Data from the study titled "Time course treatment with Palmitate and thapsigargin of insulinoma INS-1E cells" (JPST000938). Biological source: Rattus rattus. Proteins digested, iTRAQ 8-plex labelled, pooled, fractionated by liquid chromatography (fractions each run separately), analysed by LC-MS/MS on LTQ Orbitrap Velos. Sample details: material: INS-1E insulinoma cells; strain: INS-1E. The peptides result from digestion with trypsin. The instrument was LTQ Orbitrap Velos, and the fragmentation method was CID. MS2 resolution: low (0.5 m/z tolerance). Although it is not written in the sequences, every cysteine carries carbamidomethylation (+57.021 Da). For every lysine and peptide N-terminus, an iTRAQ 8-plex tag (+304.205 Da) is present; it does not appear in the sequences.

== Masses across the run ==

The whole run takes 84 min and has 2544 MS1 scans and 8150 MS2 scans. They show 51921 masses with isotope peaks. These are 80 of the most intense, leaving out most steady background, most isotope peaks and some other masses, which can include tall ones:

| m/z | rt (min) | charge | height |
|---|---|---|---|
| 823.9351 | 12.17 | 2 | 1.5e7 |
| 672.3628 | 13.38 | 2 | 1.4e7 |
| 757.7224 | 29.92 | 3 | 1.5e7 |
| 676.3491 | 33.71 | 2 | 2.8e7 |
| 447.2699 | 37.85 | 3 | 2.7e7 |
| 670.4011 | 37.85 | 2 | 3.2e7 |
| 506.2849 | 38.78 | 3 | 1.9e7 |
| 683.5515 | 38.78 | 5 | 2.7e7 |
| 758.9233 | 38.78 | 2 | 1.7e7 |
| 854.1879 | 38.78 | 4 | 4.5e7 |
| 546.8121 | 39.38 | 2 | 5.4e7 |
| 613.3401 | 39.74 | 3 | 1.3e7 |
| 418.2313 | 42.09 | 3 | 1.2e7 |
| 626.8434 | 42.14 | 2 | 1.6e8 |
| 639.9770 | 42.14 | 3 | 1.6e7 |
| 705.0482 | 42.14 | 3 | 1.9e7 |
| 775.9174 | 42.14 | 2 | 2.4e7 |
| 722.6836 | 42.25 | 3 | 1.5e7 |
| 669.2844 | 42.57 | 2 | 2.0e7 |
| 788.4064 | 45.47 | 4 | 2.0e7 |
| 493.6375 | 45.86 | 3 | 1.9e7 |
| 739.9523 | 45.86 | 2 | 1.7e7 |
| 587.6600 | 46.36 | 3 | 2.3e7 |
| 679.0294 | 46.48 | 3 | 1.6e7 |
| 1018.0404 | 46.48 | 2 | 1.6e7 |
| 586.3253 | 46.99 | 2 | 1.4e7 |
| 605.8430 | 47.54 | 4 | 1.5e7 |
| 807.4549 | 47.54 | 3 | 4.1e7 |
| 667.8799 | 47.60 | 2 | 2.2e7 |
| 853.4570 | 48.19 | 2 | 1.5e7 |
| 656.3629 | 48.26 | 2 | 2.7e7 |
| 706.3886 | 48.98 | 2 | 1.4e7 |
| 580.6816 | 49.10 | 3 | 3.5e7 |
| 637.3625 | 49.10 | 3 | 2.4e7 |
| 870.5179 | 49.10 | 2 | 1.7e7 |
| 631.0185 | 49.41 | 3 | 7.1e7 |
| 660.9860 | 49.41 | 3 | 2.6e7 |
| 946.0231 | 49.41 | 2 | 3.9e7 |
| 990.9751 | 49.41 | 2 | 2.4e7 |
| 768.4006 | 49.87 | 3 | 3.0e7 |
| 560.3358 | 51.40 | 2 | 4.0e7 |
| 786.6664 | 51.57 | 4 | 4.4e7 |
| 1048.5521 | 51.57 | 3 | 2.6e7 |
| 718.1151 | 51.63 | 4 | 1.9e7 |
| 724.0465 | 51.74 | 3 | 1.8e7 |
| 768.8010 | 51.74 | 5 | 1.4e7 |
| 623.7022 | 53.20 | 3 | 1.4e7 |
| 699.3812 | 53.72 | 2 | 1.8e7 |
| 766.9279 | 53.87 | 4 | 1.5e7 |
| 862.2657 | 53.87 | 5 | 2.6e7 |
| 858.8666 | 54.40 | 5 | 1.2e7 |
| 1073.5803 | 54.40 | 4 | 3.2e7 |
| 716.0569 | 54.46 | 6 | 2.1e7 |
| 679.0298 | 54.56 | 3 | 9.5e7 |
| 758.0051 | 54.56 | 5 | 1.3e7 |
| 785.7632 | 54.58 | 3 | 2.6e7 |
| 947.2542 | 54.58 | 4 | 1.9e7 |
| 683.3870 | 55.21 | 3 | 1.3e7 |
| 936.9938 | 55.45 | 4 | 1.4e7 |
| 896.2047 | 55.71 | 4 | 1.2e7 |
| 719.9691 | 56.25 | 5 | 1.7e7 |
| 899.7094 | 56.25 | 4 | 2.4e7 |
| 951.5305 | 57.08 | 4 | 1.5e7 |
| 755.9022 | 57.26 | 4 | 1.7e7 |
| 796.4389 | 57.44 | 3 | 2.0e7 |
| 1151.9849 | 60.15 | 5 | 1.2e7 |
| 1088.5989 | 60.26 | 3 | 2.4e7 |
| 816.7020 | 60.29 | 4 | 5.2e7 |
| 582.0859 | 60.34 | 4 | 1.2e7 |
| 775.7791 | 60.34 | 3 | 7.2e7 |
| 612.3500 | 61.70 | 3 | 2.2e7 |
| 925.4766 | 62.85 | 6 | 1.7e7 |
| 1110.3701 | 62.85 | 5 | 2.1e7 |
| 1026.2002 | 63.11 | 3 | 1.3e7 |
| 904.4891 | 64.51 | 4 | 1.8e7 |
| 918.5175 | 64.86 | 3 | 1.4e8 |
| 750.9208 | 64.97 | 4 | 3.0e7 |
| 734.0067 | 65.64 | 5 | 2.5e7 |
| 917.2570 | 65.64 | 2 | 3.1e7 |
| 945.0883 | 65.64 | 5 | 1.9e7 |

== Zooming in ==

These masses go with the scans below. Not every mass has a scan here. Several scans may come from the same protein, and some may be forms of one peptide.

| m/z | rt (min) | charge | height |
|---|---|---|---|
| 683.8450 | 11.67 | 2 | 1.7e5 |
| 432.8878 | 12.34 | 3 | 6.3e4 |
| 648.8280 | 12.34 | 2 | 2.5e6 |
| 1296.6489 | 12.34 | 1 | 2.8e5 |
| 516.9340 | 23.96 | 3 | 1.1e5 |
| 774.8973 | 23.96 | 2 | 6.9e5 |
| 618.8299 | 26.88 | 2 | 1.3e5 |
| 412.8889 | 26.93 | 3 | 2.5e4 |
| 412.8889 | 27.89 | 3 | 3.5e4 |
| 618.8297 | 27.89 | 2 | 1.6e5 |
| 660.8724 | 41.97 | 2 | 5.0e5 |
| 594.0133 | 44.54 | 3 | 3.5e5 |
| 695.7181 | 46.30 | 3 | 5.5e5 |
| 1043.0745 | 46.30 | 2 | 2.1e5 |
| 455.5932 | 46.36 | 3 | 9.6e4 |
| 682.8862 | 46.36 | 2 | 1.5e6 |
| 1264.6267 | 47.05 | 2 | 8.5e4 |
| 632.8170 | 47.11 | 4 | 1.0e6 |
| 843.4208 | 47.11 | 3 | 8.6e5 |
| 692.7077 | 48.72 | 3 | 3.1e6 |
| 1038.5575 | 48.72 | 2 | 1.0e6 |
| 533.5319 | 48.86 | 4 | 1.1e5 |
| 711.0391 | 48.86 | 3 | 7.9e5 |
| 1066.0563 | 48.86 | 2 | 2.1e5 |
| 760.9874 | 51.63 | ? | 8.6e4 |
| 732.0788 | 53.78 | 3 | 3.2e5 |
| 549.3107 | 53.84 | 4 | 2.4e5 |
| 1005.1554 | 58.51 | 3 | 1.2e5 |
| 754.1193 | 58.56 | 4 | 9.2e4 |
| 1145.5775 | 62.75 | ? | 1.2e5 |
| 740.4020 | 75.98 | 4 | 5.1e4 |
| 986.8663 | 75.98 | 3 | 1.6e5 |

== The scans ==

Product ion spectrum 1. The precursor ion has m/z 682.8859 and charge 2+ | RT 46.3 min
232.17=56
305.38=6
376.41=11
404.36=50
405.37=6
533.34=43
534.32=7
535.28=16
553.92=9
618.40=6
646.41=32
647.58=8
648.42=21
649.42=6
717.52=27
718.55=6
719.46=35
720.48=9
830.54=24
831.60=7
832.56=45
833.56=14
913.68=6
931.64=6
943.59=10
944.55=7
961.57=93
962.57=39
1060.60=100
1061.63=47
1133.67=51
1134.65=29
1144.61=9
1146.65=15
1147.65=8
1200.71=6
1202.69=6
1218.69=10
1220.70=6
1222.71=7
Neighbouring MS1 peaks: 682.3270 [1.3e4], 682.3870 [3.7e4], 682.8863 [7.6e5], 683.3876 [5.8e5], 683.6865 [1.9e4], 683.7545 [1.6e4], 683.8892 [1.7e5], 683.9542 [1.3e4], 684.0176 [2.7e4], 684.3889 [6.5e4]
Fragment annotation: y2 +GR 232.17 | y5 +TSD 535.28 | y6 +L 648.42 | y7 +A 719.46 | y8 +L 832.56 | y9 +E 961.57 | b1 +V 404.36 | b2 +E 533.34 | b3 +L 646.41 | b4 +A 717.52 | b5 +L 830.54 | b6 +T 931.64 | b8 +SD 1133.67 | y9-H2O 943.59 | b6-H2O 913.68 | a1 376.41 | a3 618.40 | b1 isotope 405.37 | b2 isotope 534.32 | b3 isotope 647.58 | y6 isotope 649.42 | b4 isotope 718.55 | y7 isotope 720.48 | b5 isotope 831.60 | y8 isotope 833.56 | y9 isotope 962.57 | b8 isotope 1134.65
Possible sequences:
  VELALTSDGR (near certain)

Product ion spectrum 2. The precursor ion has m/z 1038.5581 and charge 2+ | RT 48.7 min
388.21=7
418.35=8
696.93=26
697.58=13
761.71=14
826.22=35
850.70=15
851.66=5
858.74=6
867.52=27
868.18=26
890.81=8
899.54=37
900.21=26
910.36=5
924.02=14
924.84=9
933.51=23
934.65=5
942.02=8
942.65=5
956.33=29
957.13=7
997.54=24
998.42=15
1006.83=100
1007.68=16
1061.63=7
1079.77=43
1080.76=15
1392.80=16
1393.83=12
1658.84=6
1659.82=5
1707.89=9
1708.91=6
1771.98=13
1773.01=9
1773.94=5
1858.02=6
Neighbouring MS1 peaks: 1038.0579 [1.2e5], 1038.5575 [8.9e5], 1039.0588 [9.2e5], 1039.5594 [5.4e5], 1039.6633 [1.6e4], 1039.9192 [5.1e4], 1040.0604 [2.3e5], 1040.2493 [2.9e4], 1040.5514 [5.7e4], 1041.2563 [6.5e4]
Fragment annotation: y7 900.21 | y8 +P 997.54 | y11 +KTQ 1658.84 | b1 +L 418.35 | b2 +K 850.70 | b4 +TQ 1079.77 | b7 +PTD 1392.80 | b7^2 696.93 | b8^2 +E 761.71 | b9^2 +E 826.22 | b10^2 +M[Oxidation] 899.54 | b11^2 +L 956.33 | b3-H2O 933.51 | b4-H2O 1061.63 | b2 isotope 851.66 | y8 isotope 998.42 | b4 isotope 1080.76 | b7 isotope 1393.83 | y11 isotope 1659.82
Possible sequences:
  LKTQPTDEEM[Oxidation]LF (near certain)

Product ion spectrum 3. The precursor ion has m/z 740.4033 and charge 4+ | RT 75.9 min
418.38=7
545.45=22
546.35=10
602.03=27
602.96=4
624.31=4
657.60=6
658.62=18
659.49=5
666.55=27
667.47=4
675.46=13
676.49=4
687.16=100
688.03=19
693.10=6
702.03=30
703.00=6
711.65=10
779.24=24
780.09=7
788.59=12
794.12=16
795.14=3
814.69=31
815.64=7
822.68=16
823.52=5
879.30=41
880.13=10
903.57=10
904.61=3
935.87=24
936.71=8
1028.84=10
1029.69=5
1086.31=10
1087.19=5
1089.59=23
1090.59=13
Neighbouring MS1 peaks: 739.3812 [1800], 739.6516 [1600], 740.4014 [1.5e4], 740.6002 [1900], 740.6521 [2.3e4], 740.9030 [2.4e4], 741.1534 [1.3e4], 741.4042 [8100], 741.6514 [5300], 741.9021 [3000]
Fragment annotation: y11^2 658.62 | y12^2 +G 687.16 | y14^2 +AL 779.24 | y15^2 +A 814.69 | y20^2 1086.31 | b1 +L 418.38 | b3 +QE 675.46 | b4 +L 788.59 | b9^2 666.55 | b10^2 +A 702.03 | b12^2 +AL 794.12 | b13^2 +G 822.68 | y9^2 or b7^2 545.45 | y10^2 or b8^2 602.03 | y16^2 or b14^2 879.30 | y7 or b5 903.57 | b15^2 or y17^2 935.87 | y19^2 or b17^2 1028.84 | y9 or b7 1089.59 | b3 isotope 676.49
Possible sequences:
  LQELDGELEAALGLLDAIM[Oxidation]TRNPR (near certain)

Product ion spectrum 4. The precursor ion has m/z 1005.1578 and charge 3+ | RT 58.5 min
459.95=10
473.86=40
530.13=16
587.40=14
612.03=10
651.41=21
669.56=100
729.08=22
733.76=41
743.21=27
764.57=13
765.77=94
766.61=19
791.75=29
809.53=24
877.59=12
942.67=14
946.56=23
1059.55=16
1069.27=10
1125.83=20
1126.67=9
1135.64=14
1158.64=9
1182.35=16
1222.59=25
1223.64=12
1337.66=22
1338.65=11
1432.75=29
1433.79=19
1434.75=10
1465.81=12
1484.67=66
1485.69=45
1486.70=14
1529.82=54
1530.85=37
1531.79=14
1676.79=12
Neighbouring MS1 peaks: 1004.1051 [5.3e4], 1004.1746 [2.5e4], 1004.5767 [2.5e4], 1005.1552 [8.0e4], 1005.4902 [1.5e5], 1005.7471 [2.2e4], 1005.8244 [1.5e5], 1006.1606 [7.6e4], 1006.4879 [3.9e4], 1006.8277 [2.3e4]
Fragment annotation: y5 651.41 | y6 +I 764.57 | y7 +L 877.59 | y9 +EE 1135.64 | y12 +PLS 1432.75 | y13 +P 1529.82 | y13^2 765.77 | y14 +F 1676.79 | b4 809.53 | b5 +H 946.56 | b5^2 473.86 | b6 +I 1059.55 | b8 +YD 1337.66 | b8^2 669.56 | b9 +F 1484.67 | b9^2 743.21 | b15^2 1069.27 | b16^2 +L 1125.83 | b17^2 +I 1182.35 | y19-H2O^2 1158.64 | b7^2 or y10^2 612.03 | y10 or b7 1222.59 | b8 isotope 1338.65 | y12 isotope 1433.79 | b9 isotope 1485.69 | y13 isotope 1530.85
Possible sequences:
  NTCEHIYDFPPLSEELISEM[Oxidation]IR (near certain)

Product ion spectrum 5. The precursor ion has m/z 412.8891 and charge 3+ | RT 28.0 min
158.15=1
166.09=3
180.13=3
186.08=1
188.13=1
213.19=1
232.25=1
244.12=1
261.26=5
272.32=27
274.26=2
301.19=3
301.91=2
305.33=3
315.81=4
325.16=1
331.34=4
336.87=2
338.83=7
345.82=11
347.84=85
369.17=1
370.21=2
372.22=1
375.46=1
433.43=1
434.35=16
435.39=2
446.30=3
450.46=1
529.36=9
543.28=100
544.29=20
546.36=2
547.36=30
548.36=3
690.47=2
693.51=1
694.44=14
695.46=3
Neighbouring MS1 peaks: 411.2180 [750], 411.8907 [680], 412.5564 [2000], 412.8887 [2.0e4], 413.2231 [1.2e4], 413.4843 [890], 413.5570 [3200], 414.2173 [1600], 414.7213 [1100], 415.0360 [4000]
Fragment annotation: y3 +VGR 331.34 | y3^2 166.09 | y4 +D 446.30 | y5 +P 543.28 | y5^2 272.32 | y6^2 +M[Oxidation] 345.82 | b1 +E 434.35 | b2 +L 547.36 | b3 +M[Oxidation] 694.44 | b3^2 347.84 | b2-H2O 529.36 | b1 isotope 435.39 | y5 isotope 544.29 | b2 isotope 548.36 | b3 isotope 695.46
Possible sequences:
  ELM[Oxidation]PDVGR (near certain)

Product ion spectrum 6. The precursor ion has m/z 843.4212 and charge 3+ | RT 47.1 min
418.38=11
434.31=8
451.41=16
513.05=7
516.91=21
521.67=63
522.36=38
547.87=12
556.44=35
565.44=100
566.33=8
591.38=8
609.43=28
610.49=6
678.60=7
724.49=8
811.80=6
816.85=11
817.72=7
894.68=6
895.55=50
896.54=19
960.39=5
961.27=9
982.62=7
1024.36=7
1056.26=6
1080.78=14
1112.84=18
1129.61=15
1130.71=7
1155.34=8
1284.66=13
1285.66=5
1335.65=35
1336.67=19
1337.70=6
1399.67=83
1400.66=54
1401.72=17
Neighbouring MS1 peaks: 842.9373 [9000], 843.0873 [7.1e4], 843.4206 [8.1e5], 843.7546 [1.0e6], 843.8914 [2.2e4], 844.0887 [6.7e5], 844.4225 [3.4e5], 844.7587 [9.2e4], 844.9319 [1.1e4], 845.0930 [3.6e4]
Fragment annotation: y1 +K 451.41 | y2 +A 522.36 | y3 +S 609.43 | y4 +D 724.49 | y6 +GN 895.55 | y7^2 +H 516.91 | y8 +P 1129.61 | y15^2 982.62 | y16^2 +M[Oxidation] 1056.26 | b1 +I 418.38 | b3 +M[Oxidation]L 678.60 | b8 1284.66 | b9 +D 1399.67 | b14^2 960.39 | y1-NH3 434.31 | y3-H2O 591.38 | y8-H2O^2 556.44 | y8^2 or b2 565.44 | y3 isotope 610.49 | y6 isotope 896.54 | y8 isotope 1130.71 | b8 isotope 1285.66 | b9 isotope 1400.66
Possible sequences:
  IM[Oxidation]LFTNEDDPHGNDSAK (near certain)

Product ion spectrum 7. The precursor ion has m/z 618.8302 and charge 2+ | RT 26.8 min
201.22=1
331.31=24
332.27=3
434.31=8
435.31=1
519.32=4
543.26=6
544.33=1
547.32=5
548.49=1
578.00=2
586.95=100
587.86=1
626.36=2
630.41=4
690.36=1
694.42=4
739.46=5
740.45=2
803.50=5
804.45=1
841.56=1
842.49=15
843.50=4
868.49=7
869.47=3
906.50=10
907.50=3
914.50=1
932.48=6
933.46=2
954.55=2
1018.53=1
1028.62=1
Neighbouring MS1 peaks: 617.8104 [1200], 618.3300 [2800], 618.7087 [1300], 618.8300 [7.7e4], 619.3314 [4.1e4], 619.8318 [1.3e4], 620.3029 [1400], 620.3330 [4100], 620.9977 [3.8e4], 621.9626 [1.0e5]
Same neutral mass as scan 5, in a different charge state. The peaks in common include scan 5's b1, b2, b3, y3 and y5.
Fragment annotation: y3 +VGR 331.31 | y5 +PD 543.26 | y7 +LM[Oxidation] 803.50 | b1 +E 434.31 | b2 +L 547.32 | b3 +M[Oxidation] 694.42 | b5 +PD 906.50 | a2 519.32 | b1 isotope 435.31 | y5 isotope 544.33 | b2 isotope 548.49 | y7 isotope 804.45 | b5 isotope 907.50
Possible sequences:
  ELM[Oxidation]PDVGR (near certain)

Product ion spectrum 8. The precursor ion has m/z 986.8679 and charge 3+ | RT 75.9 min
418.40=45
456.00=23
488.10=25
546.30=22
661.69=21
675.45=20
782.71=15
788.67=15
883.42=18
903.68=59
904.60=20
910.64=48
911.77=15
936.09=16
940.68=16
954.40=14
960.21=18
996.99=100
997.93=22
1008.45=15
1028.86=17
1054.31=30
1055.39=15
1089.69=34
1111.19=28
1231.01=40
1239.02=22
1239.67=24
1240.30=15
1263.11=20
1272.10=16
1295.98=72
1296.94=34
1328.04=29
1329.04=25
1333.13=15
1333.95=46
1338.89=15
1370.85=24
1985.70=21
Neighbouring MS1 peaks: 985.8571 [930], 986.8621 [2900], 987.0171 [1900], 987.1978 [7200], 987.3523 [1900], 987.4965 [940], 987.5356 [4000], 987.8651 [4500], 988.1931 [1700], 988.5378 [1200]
The same neutral mass as scan 3, at another charge and at about the same time. The peaks in common include that scan's b1, b3 and b4.
Fragment annotation: y8^2 488.10 | b1 +L 418.40 | b2 +Q 546.30 | b3 +E 675.45 | b4 +L 788.67 | y7 or b5 903.68 | y19^2 or b17^2 1028.86 | y9 or b7 1089.69
Possible sequences:
  LQELDGELEAALGLLDAIM[Oxidation]TRNPR (very likely)

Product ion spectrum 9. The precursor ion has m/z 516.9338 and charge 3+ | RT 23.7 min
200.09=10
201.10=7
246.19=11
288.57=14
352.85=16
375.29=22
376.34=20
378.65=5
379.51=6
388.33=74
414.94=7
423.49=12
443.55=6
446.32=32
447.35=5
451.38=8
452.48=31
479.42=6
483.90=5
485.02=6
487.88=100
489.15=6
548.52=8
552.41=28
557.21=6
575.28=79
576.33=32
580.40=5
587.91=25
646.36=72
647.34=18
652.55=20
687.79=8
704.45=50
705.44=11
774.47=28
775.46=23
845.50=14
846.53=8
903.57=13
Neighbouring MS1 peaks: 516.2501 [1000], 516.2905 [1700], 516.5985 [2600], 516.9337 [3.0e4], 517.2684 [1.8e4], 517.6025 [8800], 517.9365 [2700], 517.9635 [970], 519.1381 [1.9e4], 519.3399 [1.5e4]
Fragment annotation: y2 +AR 246.19 | y3 +E 375.29 | y4 +A 446.32 | y5 +E 575.28 | y6 +A 646.36 | y7 +Q 774.47 | y8 +A 845.50 | y8^2 423.49 | b4 704.45 | b4^2 352.85 | b6 +AQ 903.57 | b6^2 452.48 | b8^2 +AE 552.41 | b10^2 +AE 652.55 | b11^2 +A 687.79 | b6-H2O^2 443.55 | a3 548.52 | y4 isotope 447.35 | y6 isotope 647.34 | b4 isotope 705.44 | y8 isotope 846.53
Possible sequences:
  AEAQAQAEAEAR (near certain)

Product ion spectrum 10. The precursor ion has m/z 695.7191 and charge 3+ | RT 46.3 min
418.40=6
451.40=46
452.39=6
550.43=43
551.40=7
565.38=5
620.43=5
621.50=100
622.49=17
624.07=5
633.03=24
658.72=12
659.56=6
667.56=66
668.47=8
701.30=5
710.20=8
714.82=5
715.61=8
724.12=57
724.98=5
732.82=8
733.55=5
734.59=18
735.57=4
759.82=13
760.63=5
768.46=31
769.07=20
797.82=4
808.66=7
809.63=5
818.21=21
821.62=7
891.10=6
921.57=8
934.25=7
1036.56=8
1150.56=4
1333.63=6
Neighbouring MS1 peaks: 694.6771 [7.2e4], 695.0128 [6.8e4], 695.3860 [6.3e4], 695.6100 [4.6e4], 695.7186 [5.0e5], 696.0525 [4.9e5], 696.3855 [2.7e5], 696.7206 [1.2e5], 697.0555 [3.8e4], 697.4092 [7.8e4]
Fragment annotation: y1 +K 451.40 | y2 +V 550.43 | y3 +A 621.50 | y4 +I 734.59 | y5 +S 821.62 | b1 +L 418.40 | b2 +M[Oxidation] 565.38 | b5 +QDL 921.57 | b6 +D 1036.56 | b7 +N 1150.56 | b8^2 +N 633.03 | b11^2 +SIA 768.46 | b12^2 +V 818.21 | b8-H2O^2 624.07 | b9-H2O 1333.63 | b9-H2O^2 667.56 | b10-H2O^2 724.12 | b11-H2O^2 or b11-NH3^2 759.82 | y1 isotope 452.39 | y2 isotope 551.40 | y3 isotope 622.49 | y4 isotope 735.57
Possible sequences:
  LM[Oxidation]QDLDNNSIAVK (near certain)

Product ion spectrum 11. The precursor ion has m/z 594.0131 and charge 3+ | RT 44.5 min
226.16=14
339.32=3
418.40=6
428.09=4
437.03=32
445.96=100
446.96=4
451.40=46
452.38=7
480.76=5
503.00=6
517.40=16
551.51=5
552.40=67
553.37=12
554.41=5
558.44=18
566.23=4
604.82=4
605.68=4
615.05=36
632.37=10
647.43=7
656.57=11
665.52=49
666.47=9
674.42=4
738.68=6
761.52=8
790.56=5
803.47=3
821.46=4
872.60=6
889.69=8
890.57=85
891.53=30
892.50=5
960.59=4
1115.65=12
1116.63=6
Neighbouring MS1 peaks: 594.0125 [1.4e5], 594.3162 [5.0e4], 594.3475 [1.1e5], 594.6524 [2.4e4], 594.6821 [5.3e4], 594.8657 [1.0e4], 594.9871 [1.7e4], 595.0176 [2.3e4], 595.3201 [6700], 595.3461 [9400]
Fragment annotation: y1 +K 451.40 | y1^2 226.16 | y2 +T 552.40 | y3 +L 665.52 | b1 +L 418.40 | b2 +V 517.40 | b4 +DE 761.52 | b7 +EPQ 1115.65 | b7^2 558.44 | b8^2 +L 615.05 | y3-H2O 647.43 | b9-H2O^2 656.57 | b5-H2O^2 or y5-H2O^2 437.03 | y5^2 or b5^2 445.96 | b3 or y8^2 632.37 | b5 or y5 890.57 | y1 isotope 452.38 | y2 isotope 553.37 | y3 isotope 666.47 | b7 isotope 1116.63
Possible sequences:
  LVDEEPQLTK (near certain)

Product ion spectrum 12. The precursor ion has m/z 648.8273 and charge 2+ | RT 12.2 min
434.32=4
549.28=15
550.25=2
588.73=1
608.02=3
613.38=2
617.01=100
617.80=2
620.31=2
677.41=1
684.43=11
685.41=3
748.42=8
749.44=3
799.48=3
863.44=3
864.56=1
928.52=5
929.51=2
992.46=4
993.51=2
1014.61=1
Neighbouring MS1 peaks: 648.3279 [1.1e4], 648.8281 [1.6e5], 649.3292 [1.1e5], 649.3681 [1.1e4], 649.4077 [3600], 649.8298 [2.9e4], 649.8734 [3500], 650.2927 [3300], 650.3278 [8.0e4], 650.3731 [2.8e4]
Fragment annotation: y7 748.42 | b1 +E 434.32 | b2 +D 549.28 | b2 isotope 550.25 | y7 isotope 749.44
Possible sequences:
  EDAGGM[Oxidation]IQR (very likely)

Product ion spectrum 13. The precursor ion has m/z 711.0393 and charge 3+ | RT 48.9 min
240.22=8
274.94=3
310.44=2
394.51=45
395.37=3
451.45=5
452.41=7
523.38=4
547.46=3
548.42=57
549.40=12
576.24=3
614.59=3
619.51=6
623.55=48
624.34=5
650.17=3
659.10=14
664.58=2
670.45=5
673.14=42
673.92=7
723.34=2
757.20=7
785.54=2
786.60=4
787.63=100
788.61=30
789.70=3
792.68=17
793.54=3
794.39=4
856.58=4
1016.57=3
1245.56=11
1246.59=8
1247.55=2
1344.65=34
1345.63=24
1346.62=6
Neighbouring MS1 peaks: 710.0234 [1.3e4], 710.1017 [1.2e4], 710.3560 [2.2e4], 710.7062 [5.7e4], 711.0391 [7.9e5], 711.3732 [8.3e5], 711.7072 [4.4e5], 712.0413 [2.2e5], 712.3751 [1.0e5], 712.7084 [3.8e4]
Fragment annotation: y1 +K 451.45 | y2 +P 548.42 | y2^2 274.94 | y3 +A 619.51 | y3^2 310.44 | y5 +PA 787.63 | y5^2 394.51 | b1 +F 452.41 | b2 +A 523.38 | b3 +F 670.45 | b4 +D 785.54 | b5 +A 856.58 | b6 +C 1016.57 | b8 +ND 1245.56 | b8^2 623.55 | b9 +V 1344.65 | b9^2 673.14 | b11^2 +PA 757.20 | b12^2 +A 792.68 | y2 isotope 549.40 | y5 isotope 788.61 | b8 isotope 1246.59 | b9 isotope 1345.63
Possible sequences:
  FAFDACNDVPAAPK (near certain)

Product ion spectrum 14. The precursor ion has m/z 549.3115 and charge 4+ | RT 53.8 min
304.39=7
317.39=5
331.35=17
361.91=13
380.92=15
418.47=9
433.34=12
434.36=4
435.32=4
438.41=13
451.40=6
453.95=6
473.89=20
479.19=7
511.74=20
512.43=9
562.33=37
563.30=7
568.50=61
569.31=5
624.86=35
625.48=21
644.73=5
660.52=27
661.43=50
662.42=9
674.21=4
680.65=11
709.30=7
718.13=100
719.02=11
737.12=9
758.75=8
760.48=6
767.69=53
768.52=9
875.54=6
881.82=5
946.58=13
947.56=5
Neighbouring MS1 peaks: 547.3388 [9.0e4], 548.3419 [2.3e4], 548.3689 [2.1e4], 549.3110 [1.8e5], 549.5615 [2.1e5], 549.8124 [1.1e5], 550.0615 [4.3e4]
Fragment annotation: y2^2 +KR 304.39 | y3^2 +D 361.91 | y4^2 +I 418.47 | y5^2 +A 453.95 | y7^2 +ND 568.50 | y8^2 +L 624.86 | y9^2 +A 660.52 | y10^2 +D 718.13 | y10^3 479.19 | y11^2 +V 767.69 | y11^3 512.43 | y13^2 +EV 881.82 | b1 +Q 433.34 | b2 +E 562.33 | b3 +V 661.43 | b3^2 331.35 | b4 +V 760.48 | b4^2 380.92 | b5 +D 875.54 | b5^2 438.41 | b6 +A 946.58 | b6^2 473.89 | b10^2 680.65 | b11^2 +I 737.12 | b1 isotope 434.36 | b2 isotope 563.30 | b3 isotope 662.42 | b6 isotope 947.56
Possible sequences:
  QEVVDALNDAIDKR (near certain)

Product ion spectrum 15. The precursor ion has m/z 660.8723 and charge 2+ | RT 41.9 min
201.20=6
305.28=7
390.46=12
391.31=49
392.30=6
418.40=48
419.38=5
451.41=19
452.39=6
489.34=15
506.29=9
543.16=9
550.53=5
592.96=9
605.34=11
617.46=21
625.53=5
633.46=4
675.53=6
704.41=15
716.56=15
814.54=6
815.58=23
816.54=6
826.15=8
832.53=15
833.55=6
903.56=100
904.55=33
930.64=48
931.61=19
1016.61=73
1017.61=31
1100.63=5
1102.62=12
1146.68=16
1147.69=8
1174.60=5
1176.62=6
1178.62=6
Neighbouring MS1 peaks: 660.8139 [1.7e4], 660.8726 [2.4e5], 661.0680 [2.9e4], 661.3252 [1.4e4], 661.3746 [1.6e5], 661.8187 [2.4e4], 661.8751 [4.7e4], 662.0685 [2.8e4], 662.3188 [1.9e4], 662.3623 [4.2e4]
Fragment annotation: y3 +TDR 391.31 | y4 +D 506.29 | y5 +V 605.34 | y6 +V 704.41 | y7 +Q 832.53 | y8 +A 903.56 | b1 +I 418.40 | b2 +A 489.34 | b3 +Q 617.46 | b4 +V 716.56 | b5 +V 815.58 | b6 +D 930.64 | b8 +TD 1146.68 | y7-H2O 814.54 | a1 390.46 | y3 isotope 392.30 | b1 isotope 419.38 | b5 isotope 816.54 | y7 isotope 833.55 | y8 isotope 904.55 | b6 isotope 931.61 | b8 isotope 1147.69
Possible sequences:
  IAQVVDTDR (near certain)

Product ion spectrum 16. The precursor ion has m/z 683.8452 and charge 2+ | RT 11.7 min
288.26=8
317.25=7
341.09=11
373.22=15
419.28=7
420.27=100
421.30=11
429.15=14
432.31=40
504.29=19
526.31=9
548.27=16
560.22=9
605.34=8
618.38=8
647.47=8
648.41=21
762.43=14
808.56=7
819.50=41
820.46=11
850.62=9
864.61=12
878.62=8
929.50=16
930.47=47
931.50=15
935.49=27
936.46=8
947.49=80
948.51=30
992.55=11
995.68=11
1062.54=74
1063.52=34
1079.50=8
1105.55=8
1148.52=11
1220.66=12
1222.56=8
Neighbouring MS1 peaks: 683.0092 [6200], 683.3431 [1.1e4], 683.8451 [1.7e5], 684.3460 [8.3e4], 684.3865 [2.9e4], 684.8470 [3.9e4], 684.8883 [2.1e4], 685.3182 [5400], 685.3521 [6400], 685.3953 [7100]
Fragment annotation: y4 432.31 | y6 +GE 618.38 | y8 +GS 762.43 | y9 +G 819.50 | y10 +Q 947.49 | b1 +D 420.27 | b2 +Q 548.27 | b3 +G 605.34 | b7 935.49 | b8 +G 992.55 | b9 +L 1105.55 | y10-H2O 929.50 | y10-NH3 930.47 | b1 isotope 421.30 | y9 isotope 820.46 | y10-NH3 isotope 931.50 | b7 isotope 936.46 | y10 isotope 948.51
Possible sequences:
  DQGGSGEGLSR (near certain)

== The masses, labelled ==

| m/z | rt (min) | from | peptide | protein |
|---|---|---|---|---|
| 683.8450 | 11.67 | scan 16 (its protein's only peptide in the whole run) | DQGGSGEGLSR | Map2 (rests on one peptide) |
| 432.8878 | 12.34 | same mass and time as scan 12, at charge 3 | EDAGGM[Oxidation]IQR | Gcn1 |
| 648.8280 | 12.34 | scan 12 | EDAGGM[Oxidation]IQR | Gcn1 |
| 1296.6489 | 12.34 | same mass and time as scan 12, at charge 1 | EDAGGM[Oxidation]IQR | Gcn1 |
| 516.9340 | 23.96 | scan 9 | AEAQAQAEAEAR | Lmo7 |
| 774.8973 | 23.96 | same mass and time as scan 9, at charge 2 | AEAQAQAEAEAR | Lmo7 |
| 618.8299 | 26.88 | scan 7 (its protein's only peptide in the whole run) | ELM[Oxidation]PDVGR | Herc4 (rests on one peptide) |
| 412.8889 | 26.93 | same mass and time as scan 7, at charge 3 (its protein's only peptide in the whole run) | ELM[Oxidation]PDVGR | Herc4 (rests on one peptide) |
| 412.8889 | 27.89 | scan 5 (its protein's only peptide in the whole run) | ELM[Oxidation]PDVGR | Herc4 (rests on one peptide) |
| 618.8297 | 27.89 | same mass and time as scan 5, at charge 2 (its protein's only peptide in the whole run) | ELM[Oxidation]PDVGR | Herc4 (rests on one peptide) |
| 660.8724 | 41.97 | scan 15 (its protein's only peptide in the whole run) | IAQVVDTDR | Urb2 (rests on one peptide) |
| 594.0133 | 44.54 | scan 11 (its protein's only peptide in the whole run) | LVDEEPQLTK | Abcf2 (rests on one peptide) |
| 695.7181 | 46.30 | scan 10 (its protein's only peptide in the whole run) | LM[Oxidation]QDLDNNSIAVK | Pcm1 (rests on one peptide) |
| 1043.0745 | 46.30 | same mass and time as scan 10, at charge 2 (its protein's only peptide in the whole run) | LM[Oxidation]QDLDNNSIAVK | Pcm1 (rests on one peptide) |
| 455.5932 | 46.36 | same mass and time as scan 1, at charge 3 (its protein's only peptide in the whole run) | VELALTSDGR | Mrpl42 (rests on one peptide) |
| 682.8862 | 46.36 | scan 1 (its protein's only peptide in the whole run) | VELALTSDGR | Mrpl42 (rests on one peptide) |
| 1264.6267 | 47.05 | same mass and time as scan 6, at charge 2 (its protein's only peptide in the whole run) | IM[Oxidation]LFTNEDDPHGNDSAK | G22p1 (rests on one peptide) |
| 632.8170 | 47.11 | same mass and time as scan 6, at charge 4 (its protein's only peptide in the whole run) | IM[Oxidation]LFTNEDDPHGNDSAK | G22p1 (rests on one peptide) |
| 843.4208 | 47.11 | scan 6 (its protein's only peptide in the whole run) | IM[Oxidation]LFTNEDDPHGNDSAK | G22p1 (rests on one peptide) |
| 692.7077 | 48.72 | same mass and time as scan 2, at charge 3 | LKTQPTDEEM[Oxidation]LF | Dbi |
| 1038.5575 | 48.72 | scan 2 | LKTQPTDEEM[Oxidation]LF | Dbi |
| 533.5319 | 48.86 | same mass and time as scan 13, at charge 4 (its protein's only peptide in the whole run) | FAFDACNDVPAAPK | Safb (rests on one peptide) |
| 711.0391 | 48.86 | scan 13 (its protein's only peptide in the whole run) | FAFDACNDVPAAPK | Safb (rests on one peptide) |
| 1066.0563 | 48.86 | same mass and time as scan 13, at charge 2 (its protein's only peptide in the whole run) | FAFDACNDVPAAPK | Safb (rests on one peptide) |
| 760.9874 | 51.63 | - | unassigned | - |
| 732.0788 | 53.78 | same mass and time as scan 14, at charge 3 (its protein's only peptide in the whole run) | QEVVDALNDAIDKR | Lig4 (rests on one peptide) |
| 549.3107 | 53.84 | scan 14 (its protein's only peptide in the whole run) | QEVVDALNDAIDKR | Lig4 (rests on one peptide) |
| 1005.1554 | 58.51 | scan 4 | NTCEHIYDFPPLSEELISEM[Oxidation]IR | Unc119 |
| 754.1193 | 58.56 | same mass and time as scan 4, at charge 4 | NTCEHIYDFPPLSEELISEM[Oxidation]IR | Unc119 |
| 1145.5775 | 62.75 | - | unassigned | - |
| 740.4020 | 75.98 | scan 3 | LQELDGELEAALGLLDAIM[Oxidation]TRNPR | Gcn1 |
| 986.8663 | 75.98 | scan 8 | LQELDGELEAALGLLDAIM[Oxidation]TRNPR | Gcn1 |

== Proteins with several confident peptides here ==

- Scans 3, 8 and 12: 2 peptides of Stalled ribosome sensor GCN1 (Gcn1, F1LRI5, Rattus norvegicus). These scans cover residues 848-871 and 1372-1380 of its 2671 residues.